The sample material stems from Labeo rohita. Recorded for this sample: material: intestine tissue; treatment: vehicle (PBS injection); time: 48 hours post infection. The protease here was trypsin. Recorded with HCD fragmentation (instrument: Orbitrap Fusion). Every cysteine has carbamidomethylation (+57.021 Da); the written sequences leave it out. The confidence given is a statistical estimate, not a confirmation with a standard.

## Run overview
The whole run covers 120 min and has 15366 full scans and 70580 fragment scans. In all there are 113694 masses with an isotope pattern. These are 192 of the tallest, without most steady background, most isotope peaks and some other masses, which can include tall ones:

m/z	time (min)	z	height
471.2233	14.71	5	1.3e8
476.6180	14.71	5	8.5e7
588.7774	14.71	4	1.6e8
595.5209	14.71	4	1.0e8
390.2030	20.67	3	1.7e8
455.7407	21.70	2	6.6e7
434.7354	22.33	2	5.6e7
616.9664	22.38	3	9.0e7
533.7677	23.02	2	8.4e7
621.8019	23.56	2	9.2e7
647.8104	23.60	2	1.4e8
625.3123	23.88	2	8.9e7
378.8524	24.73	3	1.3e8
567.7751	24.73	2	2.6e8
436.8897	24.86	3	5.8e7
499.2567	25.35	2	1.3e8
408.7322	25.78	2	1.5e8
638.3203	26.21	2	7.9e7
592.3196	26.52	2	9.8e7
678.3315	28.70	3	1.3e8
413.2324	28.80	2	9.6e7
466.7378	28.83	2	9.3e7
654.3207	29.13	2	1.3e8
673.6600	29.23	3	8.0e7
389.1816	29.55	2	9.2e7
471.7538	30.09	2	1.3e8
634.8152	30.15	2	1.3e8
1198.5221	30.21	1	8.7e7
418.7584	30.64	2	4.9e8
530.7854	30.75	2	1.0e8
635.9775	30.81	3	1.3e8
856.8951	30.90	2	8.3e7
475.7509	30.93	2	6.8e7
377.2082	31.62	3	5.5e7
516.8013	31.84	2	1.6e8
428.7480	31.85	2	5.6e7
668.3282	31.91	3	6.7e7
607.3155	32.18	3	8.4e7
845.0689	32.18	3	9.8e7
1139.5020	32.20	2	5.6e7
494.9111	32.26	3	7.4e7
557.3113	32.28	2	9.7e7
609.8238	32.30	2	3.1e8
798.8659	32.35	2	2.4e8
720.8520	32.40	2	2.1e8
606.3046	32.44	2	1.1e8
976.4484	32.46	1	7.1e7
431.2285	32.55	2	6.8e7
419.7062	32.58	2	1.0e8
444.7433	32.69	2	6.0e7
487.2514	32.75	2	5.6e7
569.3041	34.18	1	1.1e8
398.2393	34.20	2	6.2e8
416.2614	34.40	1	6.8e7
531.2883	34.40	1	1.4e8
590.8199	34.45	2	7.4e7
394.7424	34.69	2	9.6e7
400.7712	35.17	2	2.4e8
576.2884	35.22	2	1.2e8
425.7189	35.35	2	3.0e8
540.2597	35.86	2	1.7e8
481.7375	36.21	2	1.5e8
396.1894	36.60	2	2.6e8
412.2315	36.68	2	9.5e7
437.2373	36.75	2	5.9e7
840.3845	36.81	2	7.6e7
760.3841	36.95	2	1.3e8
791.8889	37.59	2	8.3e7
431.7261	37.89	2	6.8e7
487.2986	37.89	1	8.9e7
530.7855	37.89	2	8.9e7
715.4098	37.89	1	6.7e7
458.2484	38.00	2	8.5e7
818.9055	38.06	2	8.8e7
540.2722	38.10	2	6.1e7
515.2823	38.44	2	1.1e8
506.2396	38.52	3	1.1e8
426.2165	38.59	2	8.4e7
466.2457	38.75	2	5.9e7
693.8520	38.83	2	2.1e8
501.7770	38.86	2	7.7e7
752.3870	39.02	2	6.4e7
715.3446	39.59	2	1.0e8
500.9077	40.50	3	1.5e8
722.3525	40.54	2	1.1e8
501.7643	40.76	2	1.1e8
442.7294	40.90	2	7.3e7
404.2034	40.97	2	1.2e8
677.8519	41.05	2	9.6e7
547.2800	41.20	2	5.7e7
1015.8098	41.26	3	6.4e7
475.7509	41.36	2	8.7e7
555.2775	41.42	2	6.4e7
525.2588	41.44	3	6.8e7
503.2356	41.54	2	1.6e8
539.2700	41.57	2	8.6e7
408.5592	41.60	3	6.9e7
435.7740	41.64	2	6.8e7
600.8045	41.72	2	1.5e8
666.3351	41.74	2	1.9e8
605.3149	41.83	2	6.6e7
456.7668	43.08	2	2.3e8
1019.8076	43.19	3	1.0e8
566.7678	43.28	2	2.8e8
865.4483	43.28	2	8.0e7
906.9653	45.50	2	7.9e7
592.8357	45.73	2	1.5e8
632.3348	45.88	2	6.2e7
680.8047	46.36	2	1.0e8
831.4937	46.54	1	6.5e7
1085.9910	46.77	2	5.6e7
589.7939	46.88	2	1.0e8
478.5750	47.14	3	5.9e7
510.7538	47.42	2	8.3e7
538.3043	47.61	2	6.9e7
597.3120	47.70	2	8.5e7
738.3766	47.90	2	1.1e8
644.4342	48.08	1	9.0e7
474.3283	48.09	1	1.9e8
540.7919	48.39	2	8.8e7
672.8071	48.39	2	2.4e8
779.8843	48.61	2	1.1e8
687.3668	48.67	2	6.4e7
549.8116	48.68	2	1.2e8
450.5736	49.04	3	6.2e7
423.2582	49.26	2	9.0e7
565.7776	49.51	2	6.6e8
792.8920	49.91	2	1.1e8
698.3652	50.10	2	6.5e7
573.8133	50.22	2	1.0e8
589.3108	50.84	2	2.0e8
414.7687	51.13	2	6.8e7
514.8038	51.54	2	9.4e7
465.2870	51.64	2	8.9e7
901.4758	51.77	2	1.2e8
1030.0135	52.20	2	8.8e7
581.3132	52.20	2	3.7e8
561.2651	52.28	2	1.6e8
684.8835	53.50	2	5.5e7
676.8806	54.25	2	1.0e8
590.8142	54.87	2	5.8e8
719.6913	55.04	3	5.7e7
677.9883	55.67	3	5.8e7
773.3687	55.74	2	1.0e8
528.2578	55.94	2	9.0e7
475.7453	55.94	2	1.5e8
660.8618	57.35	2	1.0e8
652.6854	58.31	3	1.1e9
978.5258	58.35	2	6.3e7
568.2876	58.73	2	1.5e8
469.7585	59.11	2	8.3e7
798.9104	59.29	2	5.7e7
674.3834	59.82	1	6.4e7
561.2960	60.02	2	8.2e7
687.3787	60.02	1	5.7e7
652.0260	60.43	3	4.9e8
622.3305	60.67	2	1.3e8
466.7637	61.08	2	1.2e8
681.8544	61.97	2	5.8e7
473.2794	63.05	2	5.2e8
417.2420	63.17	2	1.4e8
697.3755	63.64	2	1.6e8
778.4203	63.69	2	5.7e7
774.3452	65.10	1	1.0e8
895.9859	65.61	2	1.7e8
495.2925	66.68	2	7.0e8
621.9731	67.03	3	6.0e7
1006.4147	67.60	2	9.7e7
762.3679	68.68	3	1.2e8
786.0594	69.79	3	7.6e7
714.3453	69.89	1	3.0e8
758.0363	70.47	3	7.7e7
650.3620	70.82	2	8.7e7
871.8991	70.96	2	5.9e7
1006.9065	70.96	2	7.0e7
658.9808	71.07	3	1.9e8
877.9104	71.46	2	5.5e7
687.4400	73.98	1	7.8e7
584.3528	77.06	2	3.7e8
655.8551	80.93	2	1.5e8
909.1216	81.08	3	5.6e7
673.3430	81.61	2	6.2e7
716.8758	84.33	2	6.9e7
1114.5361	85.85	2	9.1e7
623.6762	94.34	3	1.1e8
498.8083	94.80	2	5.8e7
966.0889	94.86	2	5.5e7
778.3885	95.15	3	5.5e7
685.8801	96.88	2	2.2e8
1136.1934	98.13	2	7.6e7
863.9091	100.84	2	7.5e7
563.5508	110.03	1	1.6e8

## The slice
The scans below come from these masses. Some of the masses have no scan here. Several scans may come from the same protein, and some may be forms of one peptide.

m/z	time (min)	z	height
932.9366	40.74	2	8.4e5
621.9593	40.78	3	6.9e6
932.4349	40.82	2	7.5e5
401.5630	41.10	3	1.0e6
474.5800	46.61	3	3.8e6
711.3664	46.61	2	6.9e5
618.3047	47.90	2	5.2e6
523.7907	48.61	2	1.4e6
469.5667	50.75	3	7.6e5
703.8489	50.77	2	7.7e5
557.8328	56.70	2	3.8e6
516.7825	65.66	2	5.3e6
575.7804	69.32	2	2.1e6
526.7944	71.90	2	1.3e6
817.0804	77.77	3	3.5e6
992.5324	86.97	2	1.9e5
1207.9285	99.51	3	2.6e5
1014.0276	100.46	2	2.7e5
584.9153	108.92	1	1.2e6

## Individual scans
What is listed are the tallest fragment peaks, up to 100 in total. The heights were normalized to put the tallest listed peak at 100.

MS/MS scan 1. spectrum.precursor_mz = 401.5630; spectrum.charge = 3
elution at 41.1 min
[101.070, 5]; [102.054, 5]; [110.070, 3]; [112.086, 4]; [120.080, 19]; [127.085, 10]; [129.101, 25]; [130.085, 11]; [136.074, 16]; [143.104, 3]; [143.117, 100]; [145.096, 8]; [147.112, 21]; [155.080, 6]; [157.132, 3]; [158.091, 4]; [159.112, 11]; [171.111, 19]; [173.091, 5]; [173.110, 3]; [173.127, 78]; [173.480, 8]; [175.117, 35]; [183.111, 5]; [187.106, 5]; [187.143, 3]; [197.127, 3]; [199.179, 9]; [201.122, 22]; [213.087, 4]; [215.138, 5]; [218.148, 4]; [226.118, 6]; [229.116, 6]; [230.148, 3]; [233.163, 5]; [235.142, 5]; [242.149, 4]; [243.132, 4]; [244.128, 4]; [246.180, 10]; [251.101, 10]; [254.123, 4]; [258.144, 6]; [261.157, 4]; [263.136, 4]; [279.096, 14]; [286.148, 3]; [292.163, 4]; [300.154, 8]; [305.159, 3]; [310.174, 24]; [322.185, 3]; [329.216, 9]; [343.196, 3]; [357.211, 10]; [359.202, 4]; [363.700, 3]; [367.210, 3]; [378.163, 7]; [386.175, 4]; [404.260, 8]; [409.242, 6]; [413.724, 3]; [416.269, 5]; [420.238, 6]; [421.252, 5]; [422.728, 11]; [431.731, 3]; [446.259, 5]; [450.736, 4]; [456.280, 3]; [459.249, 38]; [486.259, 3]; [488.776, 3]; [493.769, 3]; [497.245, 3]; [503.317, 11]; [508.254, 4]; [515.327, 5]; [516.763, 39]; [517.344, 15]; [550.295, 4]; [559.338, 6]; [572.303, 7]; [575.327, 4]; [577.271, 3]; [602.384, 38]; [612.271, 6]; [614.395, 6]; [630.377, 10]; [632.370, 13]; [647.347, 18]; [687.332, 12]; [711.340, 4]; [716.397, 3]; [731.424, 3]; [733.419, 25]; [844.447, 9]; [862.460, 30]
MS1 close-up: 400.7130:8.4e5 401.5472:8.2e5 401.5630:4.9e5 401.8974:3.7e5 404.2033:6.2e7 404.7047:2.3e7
Potential peptides:
#1 VAGIETDLTKR (prob. 99%)
Protein: N-acetylmuramoyl-L-alanine amidase (H4Q32_009704, A0ABQ8MSZ5)
Peak assignments: 102.054 = immonium E; 112.086 = immonium R-NH3; 143.117 = a2; 158.091 = y1-NH3; 171.111 = b2; 175.117 = y1; 242.149 = internal AGI; 300.154 = internal GIE; 367.210 = y6^2; 404.260 = y3; 422.728 = y7-H2O^2; 431.731 = y7^2; 517.344 = y4; 632.370 = y5; 716.397 = y6-NH3; 733.419 = y6; 844.447 = y7-H2O; 862.460 = y7

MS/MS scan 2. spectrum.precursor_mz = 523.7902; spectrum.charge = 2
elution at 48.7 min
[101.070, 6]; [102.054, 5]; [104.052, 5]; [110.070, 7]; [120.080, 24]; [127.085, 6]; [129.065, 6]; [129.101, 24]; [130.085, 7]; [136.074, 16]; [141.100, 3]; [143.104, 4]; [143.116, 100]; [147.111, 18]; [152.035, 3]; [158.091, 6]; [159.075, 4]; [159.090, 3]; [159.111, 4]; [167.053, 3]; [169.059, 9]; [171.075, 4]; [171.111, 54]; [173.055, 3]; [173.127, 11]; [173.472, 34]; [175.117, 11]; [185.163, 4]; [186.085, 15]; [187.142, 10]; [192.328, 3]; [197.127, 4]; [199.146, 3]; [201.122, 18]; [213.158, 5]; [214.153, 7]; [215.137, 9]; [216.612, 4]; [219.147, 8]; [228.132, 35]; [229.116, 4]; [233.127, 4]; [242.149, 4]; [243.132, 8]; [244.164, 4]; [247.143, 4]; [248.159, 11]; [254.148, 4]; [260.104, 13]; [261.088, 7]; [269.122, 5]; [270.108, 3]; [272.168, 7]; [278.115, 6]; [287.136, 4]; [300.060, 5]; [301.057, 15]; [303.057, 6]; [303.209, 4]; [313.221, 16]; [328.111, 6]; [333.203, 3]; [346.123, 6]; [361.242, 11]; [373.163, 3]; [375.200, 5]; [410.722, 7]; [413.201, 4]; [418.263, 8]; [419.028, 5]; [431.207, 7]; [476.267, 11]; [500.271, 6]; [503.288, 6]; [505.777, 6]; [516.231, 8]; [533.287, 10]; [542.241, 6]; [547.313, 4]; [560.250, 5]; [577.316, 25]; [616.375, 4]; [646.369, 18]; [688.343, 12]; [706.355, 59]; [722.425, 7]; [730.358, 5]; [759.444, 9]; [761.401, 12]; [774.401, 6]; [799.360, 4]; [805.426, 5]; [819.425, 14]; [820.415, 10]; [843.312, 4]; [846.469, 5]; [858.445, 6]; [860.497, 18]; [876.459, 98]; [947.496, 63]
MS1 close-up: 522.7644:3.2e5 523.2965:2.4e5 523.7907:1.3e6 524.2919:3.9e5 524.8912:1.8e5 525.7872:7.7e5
Against scan 1, the neutral mass is about 156.10 Da lighter. Shared peaks include that scan's b2. Moved by the same mass: scan 1's y3 to 248.159 (y2 here), y4 to 361.242 (y3 here), y5 to 476.267 (y4 here), y6 to 577.316 (y5 here), y7 to 706.355 (y6 here).
Potential peptides:
#1 VAGIETDLTK (prob. 99%)
Protein: N-acetylmuramoyl-L-alanine amidase (H4Q32_009704, A0ABQ8MSZ5)
Peak assignments: 101.070 = internal AG-CO; 102.054 = immonium E; 129.065 = internal AG; 129.101 = y1-H2O; 130.085 = y1-NH3; 143.116 = a2; 147.111 = y1; 171.111 = b2; 187.142 = internal LT-CO; 197.127 = internal LT-H2O; 201.122 = internal DL-CO; 215.137 = internal LT; 228.132 = b3; 229.116 = internal DL; 242.149 = internal AGI; 243.132 = internal IE; 248.159 = y2; 328.111 = internal ETD-H2O; 346.123 = internal ETD; 361.242 = y3; 431.207 = internal TDLT; 476.267 = y4; 577.316 = y5; 688.343 = y6-H2O; 706.355 = y6; 858.445 = y8-H2O; 876.459 = y8; 947.496 = y9

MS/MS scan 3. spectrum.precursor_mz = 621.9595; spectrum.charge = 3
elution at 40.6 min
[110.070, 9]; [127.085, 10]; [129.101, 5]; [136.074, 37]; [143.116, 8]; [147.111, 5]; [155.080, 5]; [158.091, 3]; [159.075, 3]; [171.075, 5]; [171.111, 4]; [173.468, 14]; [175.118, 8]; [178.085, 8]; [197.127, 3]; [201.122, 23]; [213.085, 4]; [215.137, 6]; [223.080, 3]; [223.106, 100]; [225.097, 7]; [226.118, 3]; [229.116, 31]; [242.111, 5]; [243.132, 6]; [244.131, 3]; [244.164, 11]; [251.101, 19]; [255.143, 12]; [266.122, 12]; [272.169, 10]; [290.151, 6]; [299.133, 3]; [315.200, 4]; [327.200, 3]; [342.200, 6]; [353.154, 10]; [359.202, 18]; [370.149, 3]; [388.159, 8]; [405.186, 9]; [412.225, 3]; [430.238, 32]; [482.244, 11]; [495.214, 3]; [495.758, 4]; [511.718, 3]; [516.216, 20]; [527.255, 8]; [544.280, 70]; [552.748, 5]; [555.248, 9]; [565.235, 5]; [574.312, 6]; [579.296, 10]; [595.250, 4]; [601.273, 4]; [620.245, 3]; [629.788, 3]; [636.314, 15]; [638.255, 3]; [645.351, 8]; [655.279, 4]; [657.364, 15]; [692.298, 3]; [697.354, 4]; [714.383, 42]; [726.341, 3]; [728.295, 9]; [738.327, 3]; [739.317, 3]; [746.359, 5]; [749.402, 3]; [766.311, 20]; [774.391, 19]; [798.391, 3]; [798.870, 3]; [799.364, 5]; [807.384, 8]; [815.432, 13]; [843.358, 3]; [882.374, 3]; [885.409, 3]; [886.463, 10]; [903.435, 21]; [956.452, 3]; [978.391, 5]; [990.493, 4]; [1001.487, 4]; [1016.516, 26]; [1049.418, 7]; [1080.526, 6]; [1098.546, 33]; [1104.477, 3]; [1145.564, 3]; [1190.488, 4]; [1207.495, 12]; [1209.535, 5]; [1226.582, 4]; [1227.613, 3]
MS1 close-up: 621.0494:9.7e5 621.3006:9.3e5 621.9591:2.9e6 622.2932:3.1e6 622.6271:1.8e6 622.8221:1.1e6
Potential peptides:
#1 SYYSHQPDATGLNASPR (prob. 99%)
Protein: N-acetylmuramoyl-L-alanine amidase (H4Q32_009704, A0ABQ8MSZ5)
Peak assignments: 110.070 = immonium H; 136.074 = immonium Y; 143.116 = internal GL-CO; 158.091 = y1-NH3; 159.075 = internal TG; 171.111 = internal GL; 175.118 = y1; 213.085 = internal PD; 223.106 = a2; 225.097 = internal SH; 226.118 = internal QP; 251.101 = b2; 255.143 = y2-NH3; 266.122 = internal HQ; 272.169 = y2; 353.154 = internal SHQ; 359.202 = y3; 370.149 = internal YSH-H2O; 388.159 = internal YSH; 412.225 = y4-H2O; 430.238 = y4; 516.216 = b9-H2O^2; 527.255 = y5-NH3; 544.280 = y5; 595.250 = b11-H2O^2; 620.245 = b5-H2O; 638.255 = b5; 657.364 = y6; 697.354 = y7-NH3; 714.383 = y7; 766.311 = b6; 798.870 = y15-NH3^2; 799.364 = y15-NH3^2 13C; 807.384 = y15^2; 815.432 = y8; 886.463 = y9; 978.391 = b8; 1001.487 = y10; 1049.418 = b9; 1080.526 = y11-H2O; 1098.546 = y11; 1207.495 = b11
Probably co-isolated: VELEEASTAAPK [z=2] - 147.111 = y1; 229.116 = b2; 244.164 = y2; 315.200 = y3; 342.200 = b3; 574.312 = y6; 645.351 = y7; 774.391 = y8; 903.435 = y9; 1016.516 = y10; 1145.564 = y11

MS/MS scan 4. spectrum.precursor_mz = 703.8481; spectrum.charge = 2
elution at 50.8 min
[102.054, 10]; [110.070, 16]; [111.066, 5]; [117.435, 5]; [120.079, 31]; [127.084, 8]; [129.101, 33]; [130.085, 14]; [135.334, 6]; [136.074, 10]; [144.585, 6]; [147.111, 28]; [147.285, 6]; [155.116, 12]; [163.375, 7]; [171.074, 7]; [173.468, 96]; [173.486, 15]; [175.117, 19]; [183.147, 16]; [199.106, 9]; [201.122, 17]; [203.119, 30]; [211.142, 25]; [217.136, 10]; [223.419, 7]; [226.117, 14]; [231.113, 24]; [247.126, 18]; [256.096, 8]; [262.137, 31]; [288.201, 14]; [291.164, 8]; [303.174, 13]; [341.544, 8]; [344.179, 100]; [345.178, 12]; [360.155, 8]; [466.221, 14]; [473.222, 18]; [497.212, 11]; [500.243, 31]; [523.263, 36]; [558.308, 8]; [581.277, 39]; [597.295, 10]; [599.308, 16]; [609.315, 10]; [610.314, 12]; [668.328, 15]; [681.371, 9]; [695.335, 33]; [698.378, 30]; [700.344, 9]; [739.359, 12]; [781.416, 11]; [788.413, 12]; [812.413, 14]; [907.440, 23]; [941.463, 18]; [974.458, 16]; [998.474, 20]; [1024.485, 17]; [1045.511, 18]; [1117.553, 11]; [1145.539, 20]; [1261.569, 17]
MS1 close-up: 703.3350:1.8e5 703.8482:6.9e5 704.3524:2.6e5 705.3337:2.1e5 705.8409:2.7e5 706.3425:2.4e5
Potential peptides:
#1 RLDDVVNEGFDK (prob. 99%)
Protein: N-acetylmuramoyl-L-alanine amidase (H4Q32_009704, A0ABQ8MSZ5)
Peak assignments: 102.054 = immonium E; 120.079 = immonium F; 129.101 = y1-H2O; 130.085 = y1-NH3; 147.111 = y1; 262.137 = y2; 466.221 = y4; 500.243 = b4; 599.308 = b5; 695.335 = precursor-NH3^2; 698.378 = b6; 812.413 = b7; 907.440 = y8; 941.463 = b8; 998.474 = b9; 1117.553 = a10; 1145.539 = b10

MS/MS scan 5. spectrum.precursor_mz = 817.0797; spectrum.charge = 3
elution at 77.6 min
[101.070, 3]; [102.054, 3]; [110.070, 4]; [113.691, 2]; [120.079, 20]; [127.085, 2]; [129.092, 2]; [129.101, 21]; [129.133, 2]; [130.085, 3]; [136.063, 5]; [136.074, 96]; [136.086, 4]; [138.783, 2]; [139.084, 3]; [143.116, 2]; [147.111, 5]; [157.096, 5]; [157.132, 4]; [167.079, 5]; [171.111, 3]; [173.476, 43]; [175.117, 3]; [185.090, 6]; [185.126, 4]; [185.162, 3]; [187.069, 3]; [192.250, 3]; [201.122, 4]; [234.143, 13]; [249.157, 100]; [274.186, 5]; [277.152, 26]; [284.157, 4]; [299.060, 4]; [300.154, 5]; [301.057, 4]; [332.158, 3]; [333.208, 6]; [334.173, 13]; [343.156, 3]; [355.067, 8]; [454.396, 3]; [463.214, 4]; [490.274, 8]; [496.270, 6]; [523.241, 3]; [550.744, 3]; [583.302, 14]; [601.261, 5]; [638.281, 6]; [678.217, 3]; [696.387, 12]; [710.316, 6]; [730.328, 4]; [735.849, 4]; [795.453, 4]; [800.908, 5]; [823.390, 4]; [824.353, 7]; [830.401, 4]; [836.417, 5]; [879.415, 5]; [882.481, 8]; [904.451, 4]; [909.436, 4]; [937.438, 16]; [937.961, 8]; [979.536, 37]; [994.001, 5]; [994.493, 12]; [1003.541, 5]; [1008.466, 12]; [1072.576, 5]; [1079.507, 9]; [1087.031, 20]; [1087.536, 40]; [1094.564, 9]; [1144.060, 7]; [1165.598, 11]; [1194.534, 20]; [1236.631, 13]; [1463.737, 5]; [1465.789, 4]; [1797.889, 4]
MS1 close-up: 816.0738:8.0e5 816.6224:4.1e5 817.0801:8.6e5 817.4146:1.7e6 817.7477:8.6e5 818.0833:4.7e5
Potential peptides:
#1 YLGELSDAHNLAADPSVISYVSK (prob. 99%)
Protein: N-acetylmuramoyl-L-alanine amidase (H4Q32_009704, A0ABQ8MSZ5)
Peak assignments: 102.054 = immonium E; 110.070 = immonium H; 129.101 = y1-H2O; 130.085 = y1-NH3; 136.074 = immonium Y; 143.116 = internal LG-CO; 147.111 = y1; 157.096 = internal PS-CO; 157.132 = internal LA-CO; 167.079 = internal PS-H2O; 171.111 = internal LG; 185.090 = internal PS; 185.126 = internal LA; 187.069 = internal GE; 201.122 = internal LS; 234.143 = y2; 249.157 = a2; 277.152 = b2; 284.157 = internal PSV; 300.154 = internal LGE; 333.208 = y3; 334.173 = b3; 463.214 = b4; 490.274 = y9^2; 496.270 = y4; 550.744 = b10^2; 583.302 = y5; 696.387 = y6; 795.453 = y7; 800.908 = y15^2; 882.481 = y8; 979.536 = y9; 994.001 = y19^2; 1087.031 = y21^2; 1087.536 = y21^2 13C; 1094.564 = y10; 1165.598 = y11; 1236.631 = y12

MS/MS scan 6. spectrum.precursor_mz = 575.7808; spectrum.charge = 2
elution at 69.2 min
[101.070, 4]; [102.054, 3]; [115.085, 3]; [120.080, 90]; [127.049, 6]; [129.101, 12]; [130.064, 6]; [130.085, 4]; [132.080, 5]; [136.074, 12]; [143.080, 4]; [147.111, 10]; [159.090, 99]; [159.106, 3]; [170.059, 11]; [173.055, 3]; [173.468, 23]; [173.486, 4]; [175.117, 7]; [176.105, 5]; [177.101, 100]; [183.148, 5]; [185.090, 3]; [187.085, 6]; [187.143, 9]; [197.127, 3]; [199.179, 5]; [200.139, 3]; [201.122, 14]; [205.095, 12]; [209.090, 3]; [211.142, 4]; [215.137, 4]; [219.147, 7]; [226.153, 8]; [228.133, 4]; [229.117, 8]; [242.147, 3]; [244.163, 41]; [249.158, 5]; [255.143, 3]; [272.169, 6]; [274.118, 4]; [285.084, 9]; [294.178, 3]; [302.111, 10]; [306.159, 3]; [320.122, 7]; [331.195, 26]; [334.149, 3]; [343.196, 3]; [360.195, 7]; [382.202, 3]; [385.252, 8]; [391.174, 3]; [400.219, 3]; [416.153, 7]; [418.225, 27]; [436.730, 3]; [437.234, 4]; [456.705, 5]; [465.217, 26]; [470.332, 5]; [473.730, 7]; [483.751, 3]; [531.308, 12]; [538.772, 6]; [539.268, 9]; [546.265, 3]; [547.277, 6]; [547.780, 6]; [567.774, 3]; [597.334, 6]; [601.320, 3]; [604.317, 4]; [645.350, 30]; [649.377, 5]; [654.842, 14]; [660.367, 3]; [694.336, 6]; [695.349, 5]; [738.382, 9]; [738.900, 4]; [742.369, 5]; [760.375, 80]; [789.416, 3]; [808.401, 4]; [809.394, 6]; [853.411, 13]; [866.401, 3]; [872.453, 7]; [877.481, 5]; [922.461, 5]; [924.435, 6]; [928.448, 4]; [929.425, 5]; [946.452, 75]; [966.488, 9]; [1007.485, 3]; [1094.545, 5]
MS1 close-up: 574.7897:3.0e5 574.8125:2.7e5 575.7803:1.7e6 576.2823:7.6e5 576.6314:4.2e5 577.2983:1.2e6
Potential peptides:
#1 GFWDNISSPK (prob. 99%)
Protein: N-acetylmuramoyl-L-alanine amidase (H4Q32_009704, A0ABQ8MSZ5)
Peak assignments: 120.080 = immonium F; 129.101 = y1-H2O; 130.085 = y1-NH3; 147.111 = y1; 159.090 = immonium W; 177.101 = a2; 185.090 = internal SP; 187.085 = b2-H2O; 200.139 = internal NI-CO; 201.122 = internal IS; 205.095 = b2; 226.153 = y2-H2O; 228.133 = internal NI; 244.163 = y2; 274.118 = internal WD-CO; 302.111 = internal WD; 306.159 = internal FW-CO; 331.195 = y3; 334.149 = internal FW; 391.174 = b3; 400.219 = y4-H2O; 416.153 = internal WDN; 418.225 = y4; 465.217 = y8-NH3^2; 473.730 = y8^2; 531.308 = y5; 645.350 = y6; 742.369 = y7-H2O; 760.375 = y7; 928.448 = y8-H2O; 929.425 = y8-NH3; 946.452 = y8

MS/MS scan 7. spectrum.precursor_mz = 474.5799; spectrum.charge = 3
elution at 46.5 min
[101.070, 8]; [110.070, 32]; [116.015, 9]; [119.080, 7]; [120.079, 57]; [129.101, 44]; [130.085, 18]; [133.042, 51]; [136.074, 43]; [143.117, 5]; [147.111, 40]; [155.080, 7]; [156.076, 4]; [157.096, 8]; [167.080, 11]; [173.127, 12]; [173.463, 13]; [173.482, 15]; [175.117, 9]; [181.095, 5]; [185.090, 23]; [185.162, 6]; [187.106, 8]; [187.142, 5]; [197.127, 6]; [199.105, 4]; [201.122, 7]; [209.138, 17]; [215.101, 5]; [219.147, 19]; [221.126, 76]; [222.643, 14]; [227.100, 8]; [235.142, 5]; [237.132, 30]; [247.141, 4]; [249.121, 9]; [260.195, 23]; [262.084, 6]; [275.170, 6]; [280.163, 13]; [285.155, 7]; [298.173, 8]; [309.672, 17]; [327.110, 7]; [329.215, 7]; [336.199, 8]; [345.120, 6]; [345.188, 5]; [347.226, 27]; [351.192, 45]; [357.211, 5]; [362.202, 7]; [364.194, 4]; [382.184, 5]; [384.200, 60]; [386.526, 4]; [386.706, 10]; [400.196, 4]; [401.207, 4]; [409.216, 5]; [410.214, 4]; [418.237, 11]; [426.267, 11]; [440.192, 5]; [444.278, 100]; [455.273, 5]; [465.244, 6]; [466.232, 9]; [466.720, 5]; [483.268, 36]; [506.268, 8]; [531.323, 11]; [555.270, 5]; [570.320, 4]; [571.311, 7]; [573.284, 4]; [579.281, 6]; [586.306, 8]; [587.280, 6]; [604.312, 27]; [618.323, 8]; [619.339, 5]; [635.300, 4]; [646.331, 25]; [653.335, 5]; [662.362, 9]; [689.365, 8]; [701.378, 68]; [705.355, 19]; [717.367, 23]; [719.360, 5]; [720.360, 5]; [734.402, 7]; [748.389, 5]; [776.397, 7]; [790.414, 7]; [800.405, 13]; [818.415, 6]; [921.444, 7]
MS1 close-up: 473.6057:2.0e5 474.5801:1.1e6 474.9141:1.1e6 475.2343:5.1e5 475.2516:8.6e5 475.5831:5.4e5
Potential peptides:
#1 FVHVYATCPSIK (prob. 99%)
Protein: N-acetylmuramoyl-L-alanine amidase (H4Q32_009704, A0ABQ8MSZ5)
Peak assignments: 110.070 = immonium H; 120.079 = immonium F; 129.101 = y1-H2O; 130.085 = y1-NH3; 133.042 = immonium C(cam); 136.074 = immonium Y; 147.111 = y1; 157.096 = internal PS-CO; 167.080 = internal PS-H2O; 173.127 = internal SI-CO; 185.090 = internal PS; 201.122 = internal SI; 209.138 = internal VH-CO; 219.147 = a2; 222.643 = y4^2; 237.132 = internal VH; 247.141 = b2; 260.195 = y2; 262.084 = internal TC; 280.163 = internal PSI-H2O; 298.173 = internal PSI; 327.110 = internal CPS-H2O; 329.215 = y3-H2O; 336.199 = internal VHV; 345.120 = internal CPS; 347.226 = y3; 384.200 = b3; 400.196 = internal HVY; 426.267 = y4-H2O; 444.278 = y4; 455.273 = a4; 483.268 = b4; 587.280 = y5-NH3; 604.312 = y5; 646.331 = b5; 705.355 = y6; 717.367 = b6; 776.397 = y7; 790.414 = a7; 800.405 = b7-H2O; 818.415 = b7; 921.444 = y8-H2O

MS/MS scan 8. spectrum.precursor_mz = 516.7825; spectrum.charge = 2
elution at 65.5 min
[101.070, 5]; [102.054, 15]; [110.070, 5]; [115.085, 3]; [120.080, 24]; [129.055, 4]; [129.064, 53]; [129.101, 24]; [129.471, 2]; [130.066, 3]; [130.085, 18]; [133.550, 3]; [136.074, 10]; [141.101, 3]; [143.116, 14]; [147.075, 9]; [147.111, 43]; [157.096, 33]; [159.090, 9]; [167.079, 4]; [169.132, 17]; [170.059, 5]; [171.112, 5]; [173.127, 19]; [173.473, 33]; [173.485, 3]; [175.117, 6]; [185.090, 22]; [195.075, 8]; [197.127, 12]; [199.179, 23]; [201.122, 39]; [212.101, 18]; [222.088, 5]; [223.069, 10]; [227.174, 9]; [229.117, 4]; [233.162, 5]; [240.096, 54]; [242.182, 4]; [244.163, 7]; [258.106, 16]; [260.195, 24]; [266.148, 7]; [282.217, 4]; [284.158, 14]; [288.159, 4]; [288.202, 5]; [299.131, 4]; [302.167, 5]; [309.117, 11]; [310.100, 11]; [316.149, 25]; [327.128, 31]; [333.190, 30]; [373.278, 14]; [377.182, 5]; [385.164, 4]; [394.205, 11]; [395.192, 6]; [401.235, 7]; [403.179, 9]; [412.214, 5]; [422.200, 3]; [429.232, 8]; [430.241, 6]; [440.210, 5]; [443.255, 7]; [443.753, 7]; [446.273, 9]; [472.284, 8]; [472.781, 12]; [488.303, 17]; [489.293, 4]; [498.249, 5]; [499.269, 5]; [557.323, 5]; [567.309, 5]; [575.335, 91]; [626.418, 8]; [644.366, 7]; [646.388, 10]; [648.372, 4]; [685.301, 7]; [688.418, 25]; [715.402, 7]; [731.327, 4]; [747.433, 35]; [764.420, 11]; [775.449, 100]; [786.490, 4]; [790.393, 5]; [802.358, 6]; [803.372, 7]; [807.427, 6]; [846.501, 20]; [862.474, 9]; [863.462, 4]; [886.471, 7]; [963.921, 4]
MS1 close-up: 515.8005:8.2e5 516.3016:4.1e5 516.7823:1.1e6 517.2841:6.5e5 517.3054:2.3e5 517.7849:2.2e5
Potential peptides:
#1 EQSLSDLLK (prob. 99%)
Protein: N-acetylmuramoyl-L-alanine amidase (H4Q32_009704, A0ABQ8MSZ5)
Peak assignments: 101.070 = immonium Q; 102.054 = a1; 129.101 = y1-H2O; 130.085 = y1-NH3; 147.111 = y1; 240.096 = b2-H2O; 242.182 = y2-H2O; 258.106 = b2; 260.195 = y2; 316.149 = internal LSD; 327.128 = b3-H2O; 373.278 = y3; 403.179 = internal SLSD; 429.232 = internal LSDL; 440.210 = b4-H2O; 443.255 = y8-H2O^2; 443.753 = y8-H2O^2 13C; 488.303 = y4; 557.323 = y5-H2O; 575.335 = y5; 688.418 = y6; 775.449 = y7

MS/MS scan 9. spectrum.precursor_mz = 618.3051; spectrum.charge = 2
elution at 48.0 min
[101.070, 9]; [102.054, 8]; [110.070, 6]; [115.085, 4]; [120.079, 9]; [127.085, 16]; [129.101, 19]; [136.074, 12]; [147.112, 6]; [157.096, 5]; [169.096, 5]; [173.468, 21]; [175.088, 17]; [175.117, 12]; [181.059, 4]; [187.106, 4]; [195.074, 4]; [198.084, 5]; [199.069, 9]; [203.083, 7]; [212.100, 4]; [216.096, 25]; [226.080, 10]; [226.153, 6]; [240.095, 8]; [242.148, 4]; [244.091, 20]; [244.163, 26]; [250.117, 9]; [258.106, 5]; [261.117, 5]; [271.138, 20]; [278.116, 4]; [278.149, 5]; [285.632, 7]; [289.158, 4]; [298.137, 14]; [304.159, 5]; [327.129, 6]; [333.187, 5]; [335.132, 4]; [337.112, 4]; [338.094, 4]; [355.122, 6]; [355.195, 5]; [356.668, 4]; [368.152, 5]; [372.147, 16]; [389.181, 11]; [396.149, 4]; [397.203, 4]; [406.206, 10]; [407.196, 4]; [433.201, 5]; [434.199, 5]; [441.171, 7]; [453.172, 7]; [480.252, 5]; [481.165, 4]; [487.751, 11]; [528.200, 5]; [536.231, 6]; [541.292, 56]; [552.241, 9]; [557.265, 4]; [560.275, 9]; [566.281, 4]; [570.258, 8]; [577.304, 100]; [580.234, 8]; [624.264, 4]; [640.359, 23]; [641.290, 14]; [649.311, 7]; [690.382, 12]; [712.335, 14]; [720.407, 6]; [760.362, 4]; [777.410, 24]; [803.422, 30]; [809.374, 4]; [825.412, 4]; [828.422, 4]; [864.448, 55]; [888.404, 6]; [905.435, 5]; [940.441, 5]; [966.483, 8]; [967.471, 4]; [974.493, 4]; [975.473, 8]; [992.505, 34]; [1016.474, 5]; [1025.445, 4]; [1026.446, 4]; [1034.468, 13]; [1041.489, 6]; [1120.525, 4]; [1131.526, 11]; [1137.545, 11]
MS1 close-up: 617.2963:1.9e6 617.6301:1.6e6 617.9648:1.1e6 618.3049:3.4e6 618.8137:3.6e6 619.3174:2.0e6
Potential peptides:
#1 NEQSSIPFGTR (prob. 99%)
Protein: N-acetylmuramoyl-L-alanine amidase (H4Q32_009704, A0ABQ8MSZ5)
Peak assignments: 101.070 = immonium Q; 102.054 = immonium E; 120.079 = immonium F; 175.117 = y1; 216.096 = a2; 226.080 = b2-H2O; 244.091 = b2; 289.158 = y5^2; 333.187 = y3; 355.122 = b3-NH3; 372.147 = b3; 441.171 = b4-H2O; 480.252 = y4; 487.751 = y9-H2O^2; 528.200 = b5-H2O; 560.275 = y5-NH3; 577.304 = y5; 690.382 = y6; 777.410 = y7; 864.448 = y8; 974.493 = y9-H2O; 975.473 = y9-NH3; 992.505 = y9
Probably co-isolated: VGNYYVPAEPK [z=2] - 147.112 = y1; 157.096 = b2; 244.163 = y2; 271.138 = b3; 434.199 = b4; 541.292 = y5; 640.359 = y6; 803.422 = y7; 966.483 = y8; 1137.545 = y10

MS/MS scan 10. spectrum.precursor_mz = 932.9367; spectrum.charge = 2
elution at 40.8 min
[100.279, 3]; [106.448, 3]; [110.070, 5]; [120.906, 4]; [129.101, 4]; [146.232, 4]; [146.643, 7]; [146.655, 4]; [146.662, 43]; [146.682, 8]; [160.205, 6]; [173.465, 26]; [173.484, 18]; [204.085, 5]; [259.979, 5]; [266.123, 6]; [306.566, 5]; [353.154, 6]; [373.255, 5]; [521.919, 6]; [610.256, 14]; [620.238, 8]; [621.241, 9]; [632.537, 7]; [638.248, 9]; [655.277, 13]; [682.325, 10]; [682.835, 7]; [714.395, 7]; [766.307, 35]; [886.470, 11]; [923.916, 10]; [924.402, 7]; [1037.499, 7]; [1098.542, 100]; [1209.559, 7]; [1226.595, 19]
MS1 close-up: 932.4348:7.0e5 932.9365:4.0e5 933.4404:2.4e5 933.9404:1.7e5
Potential peptides:
#1 SYYSHQPDATGLNASPR picked at isotope +1 (prob. 90%)
Protein: N-acetylmuramoyl-L-alanine amidase (H4Q32_009704, A0ABQ8MSZ5)
Peak assignments: 110.070 = immonium H; 266.123 = internal HQ; 353.154 = internal SHQ; 610.256 = a5; 620.238 = b5-H2O; 621.241 = b5-H2O 13C; 638.248 = b5; 682.325 = y13^2; 714.395 = y7; 766.307 = b6; 886.470 = y9; 923.916 = precursor-NH3^2; 1098.542 = y11; 1209.559 = y12-NH3; 1226.595 = y12

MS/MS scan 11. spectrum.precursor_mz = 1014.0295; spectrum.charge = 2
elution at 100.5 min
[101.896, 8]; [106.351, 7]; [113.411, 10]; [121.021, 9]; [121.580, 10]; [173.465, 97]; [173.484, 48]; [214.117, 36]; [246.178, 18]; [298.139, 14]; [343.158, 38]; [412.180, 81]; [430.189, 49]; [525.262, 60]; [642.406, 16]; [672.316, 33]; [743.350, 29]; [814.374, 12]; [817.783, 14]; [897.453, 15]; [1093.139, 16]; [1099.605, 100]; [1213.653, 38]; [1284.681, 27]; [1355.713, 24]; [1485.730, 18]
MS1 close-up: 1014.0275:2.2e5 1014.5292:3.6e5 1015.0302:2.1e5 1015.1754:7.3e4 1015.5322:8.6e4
Potential peptides:
#1 (carb)-AVESIEAANPGLQMLDVVK (prob. 40%)
#2 something unlisted (prob. 60%)
Protein: N-acetylmuramoyl-L-alanine amidase (H4Q32_009704, A0ABQ8MSZ5), if the peptide is right
Peak assignments: 214.117 = b2; 246.178 = y2; 343.158 = b3; 412.180 = b4-H2O; 430.189 = b4; 525.262 = b5-H2O; 672.316 = b6; 743.350 = b7; 814.374 = b8; 1099.605 = y10; 1213.653 = y11; 1284.681 = y12; 1355.713 = y13

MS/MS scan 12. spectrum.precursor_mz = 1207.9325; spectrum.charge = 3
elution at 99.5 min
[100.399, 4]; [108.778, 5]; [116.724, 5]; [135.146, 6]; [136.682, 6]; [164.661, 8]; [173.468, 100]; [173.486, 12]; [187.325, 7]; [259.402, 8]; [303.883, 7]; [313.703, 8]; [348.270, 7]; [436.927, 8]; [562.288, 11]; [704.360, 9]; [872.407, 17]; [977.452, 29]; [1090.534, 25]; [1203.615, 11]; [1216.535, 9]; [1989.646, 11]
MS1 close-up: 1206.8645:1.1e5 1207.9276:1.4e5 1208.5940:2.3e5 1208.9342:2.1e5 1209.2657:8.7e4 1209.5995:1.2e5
Potential peptides:
#1 IYTHEDLPSLATDAIITGGMDGFILGSEAASSNVR (prob. 60%)
#2 something unlisted (prob. 40%)
Protein: N-acetylmuramoyl-L-alanine amidase (H4Q32_009704, A0ABQ8MSZ5), if the peptide is right
Peak assignments: 562.288 = y5; 704.360 = y7; 872.407 = b7; 977.452 = y10; 1090.534 = y11; 1203.615 = y12

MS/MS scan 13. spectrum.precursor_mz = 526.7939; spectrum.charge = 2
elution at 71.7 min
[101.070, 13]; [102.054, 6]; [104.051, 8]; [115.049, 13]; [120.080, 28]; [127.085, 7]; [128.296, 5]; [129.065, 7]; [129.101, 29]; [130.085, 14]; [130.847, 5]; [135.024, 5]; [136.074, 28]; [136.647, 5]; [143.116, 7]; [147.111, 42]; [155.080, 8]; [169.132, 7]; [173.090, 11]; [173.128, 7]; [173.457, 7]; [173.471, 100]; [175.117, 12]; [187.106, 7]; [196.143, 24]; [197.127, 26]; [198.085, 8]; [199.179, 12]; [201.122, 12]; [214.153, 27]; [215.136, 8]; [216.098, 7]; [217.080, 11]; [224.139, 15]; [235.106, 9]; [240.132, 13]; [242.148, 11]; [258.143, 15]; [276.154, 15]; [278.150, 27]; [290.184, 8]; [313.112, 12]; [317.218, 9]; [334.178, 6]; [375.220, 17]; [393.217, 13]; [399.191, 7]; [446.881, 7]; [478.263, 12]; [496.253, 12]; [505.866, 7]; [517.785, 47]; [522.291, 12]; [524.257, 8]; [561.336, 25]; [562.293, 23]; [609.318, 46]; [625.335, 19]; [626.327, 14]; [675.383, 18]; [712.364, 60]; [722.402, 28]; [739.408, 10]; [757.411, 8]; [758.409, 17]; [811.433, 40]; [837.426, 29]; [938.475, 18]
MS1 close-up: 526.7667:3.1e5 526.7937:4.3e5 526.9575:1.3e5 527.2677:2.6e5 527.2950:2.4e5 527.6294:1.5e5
Potential peptides:
#1 QLVSFSLMK (prob. 99%)
Protein: N-acetylmuramoyl-L-alanine amidase (H4Q32_009704, A0ABQ8MSZ5)
Peak assignments: 101.070 = a1; 104.051 = immonium M; 120.080 = immonium F; 129.101 = y1-H2O; 130.085 = y1-NH3; 147.111 = y1; 214.153 = a2; 224.139 = b2-H2O; 242.148 = b2; 278.150 = y2; 478.263 = y4; 517.785 = precursor-H2O^2; 625.335 = y5; 712.364 = y6; 757.411 = b7-H2O; 758.409 = b7-NH3; 811.433 = y7

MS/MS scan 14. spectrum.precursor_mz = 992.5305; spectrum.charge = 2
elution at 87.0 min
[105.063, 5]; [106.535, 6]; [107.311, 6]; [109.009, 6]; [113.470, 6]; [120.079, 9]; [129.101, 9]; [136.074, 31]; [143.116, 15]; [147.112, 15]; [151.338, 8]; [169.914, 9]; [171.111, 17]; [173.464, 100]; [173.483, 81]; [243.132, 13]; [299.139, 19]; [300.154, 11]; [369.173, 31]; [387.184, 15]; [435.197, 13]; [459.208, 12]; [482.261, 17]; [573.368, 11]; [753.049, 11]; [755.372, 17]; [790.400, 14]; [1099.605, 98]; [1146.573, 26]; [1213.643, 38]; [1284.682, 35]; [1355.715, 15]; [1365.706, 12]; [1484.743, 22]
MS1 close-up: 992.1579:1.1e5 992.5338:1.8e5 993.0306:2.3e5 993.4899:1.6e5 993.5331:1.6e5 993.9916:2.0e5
Potential peptides:
#1 AVESIEAANPGLQMLDVVK (prob. 90%)
Protein: N-acetylmuramoyl-L-alanine amidase (H4Q32_009704, A0ABQ8MSZ5)
Peak assignments: 129.101 = y1-H2O; 143.116 = a2; 147.112 = y1; 171.111 = b2; 243.132 = internal IE; 300.154 = b3; 369.173 = b4-H2O; 387.184 = b4; 459.208 = internal ESIE; 482.261 = b5-H2O; 1099.605 = y10; 1213.643 = y11; 1284.682 = y12; 1355.715 = y13; 1484.743 = y14

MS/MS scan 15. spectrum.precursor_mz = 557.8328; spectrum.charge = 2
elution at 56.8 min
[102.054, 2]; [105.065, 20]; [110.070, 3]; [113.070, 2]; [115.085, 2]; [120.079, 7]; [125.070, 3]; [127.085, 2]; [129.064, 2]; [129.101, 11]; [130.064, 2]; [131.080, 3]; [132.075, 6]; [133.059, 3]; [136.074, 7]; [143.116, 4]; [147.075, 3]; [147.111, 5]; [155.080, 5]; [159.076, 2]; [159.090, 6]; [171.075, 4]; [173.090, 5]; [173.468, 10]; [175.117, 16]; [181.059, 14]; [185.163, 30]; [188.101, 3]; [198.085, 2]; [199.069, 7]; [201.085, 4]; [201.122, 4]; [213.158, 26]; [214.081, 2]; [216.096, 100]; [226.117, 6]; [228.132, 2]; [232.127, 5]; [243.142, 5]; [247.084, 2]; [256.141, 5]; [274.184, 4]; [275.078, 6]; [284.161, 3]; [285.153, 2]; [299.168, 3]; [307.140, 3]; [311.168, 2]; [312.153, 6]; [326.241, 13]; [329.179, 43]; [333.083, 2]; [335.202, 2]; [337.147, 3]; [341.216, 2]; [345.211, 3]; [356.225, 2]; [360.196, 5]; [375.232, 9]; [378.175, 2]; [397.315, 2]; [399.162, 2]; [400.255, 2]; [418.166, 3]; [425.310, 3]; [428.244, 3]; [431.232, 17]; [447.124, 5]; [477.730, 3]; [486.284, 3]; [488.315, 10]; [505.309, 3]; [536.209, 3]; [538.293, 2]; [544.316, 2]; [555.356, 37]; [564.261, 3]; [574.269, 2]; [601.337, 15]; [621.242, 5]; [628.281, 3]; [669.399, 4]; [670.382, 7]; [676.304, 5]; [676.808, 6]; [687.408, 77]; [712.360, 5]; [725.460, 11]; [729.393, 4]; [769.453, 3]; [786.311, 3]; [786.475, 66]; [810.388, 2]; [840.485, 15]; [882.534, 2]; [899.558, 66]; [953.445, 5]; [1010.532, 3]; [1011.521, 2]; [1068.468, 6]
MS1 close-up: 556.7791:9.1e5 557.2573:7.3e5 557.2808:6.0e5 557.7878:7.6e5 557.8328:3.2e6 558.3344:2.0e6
Potential peptides:
#1 SQLVQALTVR (prob. 99%)
Protein: N-acetylmuramoyl-L-alanine amidase (H4Q32_009704, A0ABQ8MSZ5)
Peak assignments: 175.117 = y1; 185.163 = internal LV-CO; 188.101 = a2; 198.085 = b2-H2O; 199.069 = b2-NH3; 201.122 = internal TV; 213.158 = internal LV; 216.096 = b2; 228.132 = internal VQ; 274.184 = y2; 299.168 = internal VQA; 311.168 = b3-H2O; 312.153 = b3-NH3; 329.179 = b3; 335.202 = y6-H2O^2; 341.216 = internal QLV; 375.232 = y3; 400.255 = a4; 428.244 = b4; 488.315 = y4; 505.309 = y9-H2O^2; 538.293 = b5-H2O; 669.399 = y6-H2O; 670.382 = y6-NH3; 687.408 = y6; 769.453 = y7-NH3; 786.475 = y7; 882.534 = y8-NH3; 899.558 = y8
Probably co-isolated: NCDGIPALVR [z=2] - 275.078 = b2; 447.124 = b4; 555.356 = y5; 725.460 = y7; 840.485 = y8

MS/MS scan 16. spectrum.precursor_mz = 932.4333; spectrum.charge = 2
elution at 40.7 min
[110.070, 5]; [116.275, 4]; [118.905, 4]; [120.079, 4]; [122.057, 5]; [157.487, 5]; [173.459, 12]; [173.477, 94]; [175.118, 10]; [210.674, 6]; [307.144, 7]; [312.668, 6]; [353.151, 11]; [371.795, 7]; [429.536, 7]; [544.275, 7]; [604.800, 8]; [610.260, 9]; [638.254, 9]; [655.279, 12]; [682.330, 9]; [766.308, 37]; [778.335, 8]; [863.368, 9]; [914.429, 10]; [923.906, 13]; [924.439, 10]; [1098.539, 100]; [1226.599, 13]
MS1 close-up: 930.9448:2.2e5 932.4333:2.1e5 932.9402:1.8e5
Same neutral mass as scan 3, in a different charge state and at about the same time. Shared peaks include that scan's b5, b6, y1, y5 and y11.
Potential peptides:
#1 SYYSHQPDATGLNASPR (prob. 90%)
Protein: N-acetylmuramoyl-L-alanine amidase (H4Q32_009704, A0ABQ8MSZ5)
Peak assignments: 110.070 = immonium H; 175.118 = y1; 353.151 = internal SHQ; 544.275 = y5; 604.800 = y12-H2O^2; 610.260 = a5; 638.254 = b5; 682.330 = y13^2; 766.308 = b6; 863.368 = b7; 923.906 = precursor-NH3^2; 1098.539 = y11; 1226.599 = y12

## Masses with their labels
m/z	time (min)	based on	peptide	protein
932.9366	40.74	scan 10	SYYSHQPDATGLNASPR picked at isotope +1	N-acetylmuramoyl-L-alanine amidase (A0ABQ8MSZ5)
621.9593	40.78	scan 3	SYYSHQPDATGLNASPR	N-acetylmuramoyl-L-alanine amidase (A0ABQ8MSZ5)
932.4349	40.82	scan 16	SYYSHQPDATGLNASPR	N-acetylmuramoyl-L-alanine amidase (A0ABQ8MSZ5)
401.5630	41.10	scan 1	VAGIETDLTKR	N-acetylmuramoyl-L-alanine amidase (A0ABQ8MSZ5)
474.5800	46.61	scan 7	FVHVYATCPSIK	N-acetylmuramoyl-L-alanine amidase (A0ABQ8MSZ5)
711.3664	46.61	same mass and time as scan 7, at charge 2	FVHVYATCPSIK	N-acetylmuramoyl-L-alanine amidase (A0ABQ8MSZ5)
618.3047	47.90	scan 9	NEQSSIPFGTR	N-acetylmuramoyl-L-alanine amidase (A0ABQ8MSZ5)
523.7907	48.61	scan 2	VAGIETDLTK	N-acetylmuramoyl-L-alanine amidase (A0ABQ8MSZ5)
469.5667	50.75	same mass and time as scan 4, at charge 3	RLDDVVNEGFDK	N-acetylmuramoyl-L-alanine amidase (A0ABQ8MSZ5)
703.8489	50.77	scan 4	RLDDVVNEGFDK	N-acetylmuramoyl-L-alanine amidase (A0ABQ8MSZ5)
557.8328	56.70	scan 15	SQLVQALTVR	N-acetylmuramoyl-L-alanine amidase (A0ABQ8MSZ5)
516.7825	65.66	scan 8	EQSLSDLLK	N-acetylmuramoyl-L-alanine amidase (A0ABQ8MSZ5)
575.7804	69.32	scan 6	GFWDNISSPK	N-acetylmuramoyl-L-alanine amidase (A0ABQ8MSZ5)
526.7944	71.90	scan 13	QLVSFSLMK	N-acetylmuramoyl-L-alanine amidase (A0ABQ8MSZ5)
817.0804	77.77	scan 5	YLGELSDAHNLAADPSVISYVSK	N-acetylmuramoyl-L-alanine amidase (A0ABQ8MSZ5)
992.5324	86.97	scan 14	AVESIEAANPGLQMLDVVK	N-acetylmuramoyl-L-alanine amidase (A0ABQ8MSZ5)
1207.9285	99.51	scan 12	IYTHEDLPSLATDAIITGGMDGFILGSEAASSNVR (uncertain)	N-acetylmuramoyl-L-alanine amidase (A0ABQ8MSZ5), if the peptide is right
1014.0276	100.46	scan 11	(carb)-AVESIEAANPGLQMLDVVK (only a guess)	N-acetylmuramoyl-L-alanine amidase (A0ABQ8MSZ5), if the peptide is right
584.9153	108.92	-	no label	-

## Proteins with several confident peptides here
- Scans 1, 2, 3, 4, 5, 6, 7, 8, 9, 10, 13, 14, 15 and 16: 12 peptides of N-acetylmuramoyl-L-alanine amidase (H4Q32_009704, A0ABQ8MSZ5). These scans cover residues 31-49, 54-87, 150-170, 206-231, 243-261 and 271-294 of its 944 residues. Scans 11 and 12 may belong here too.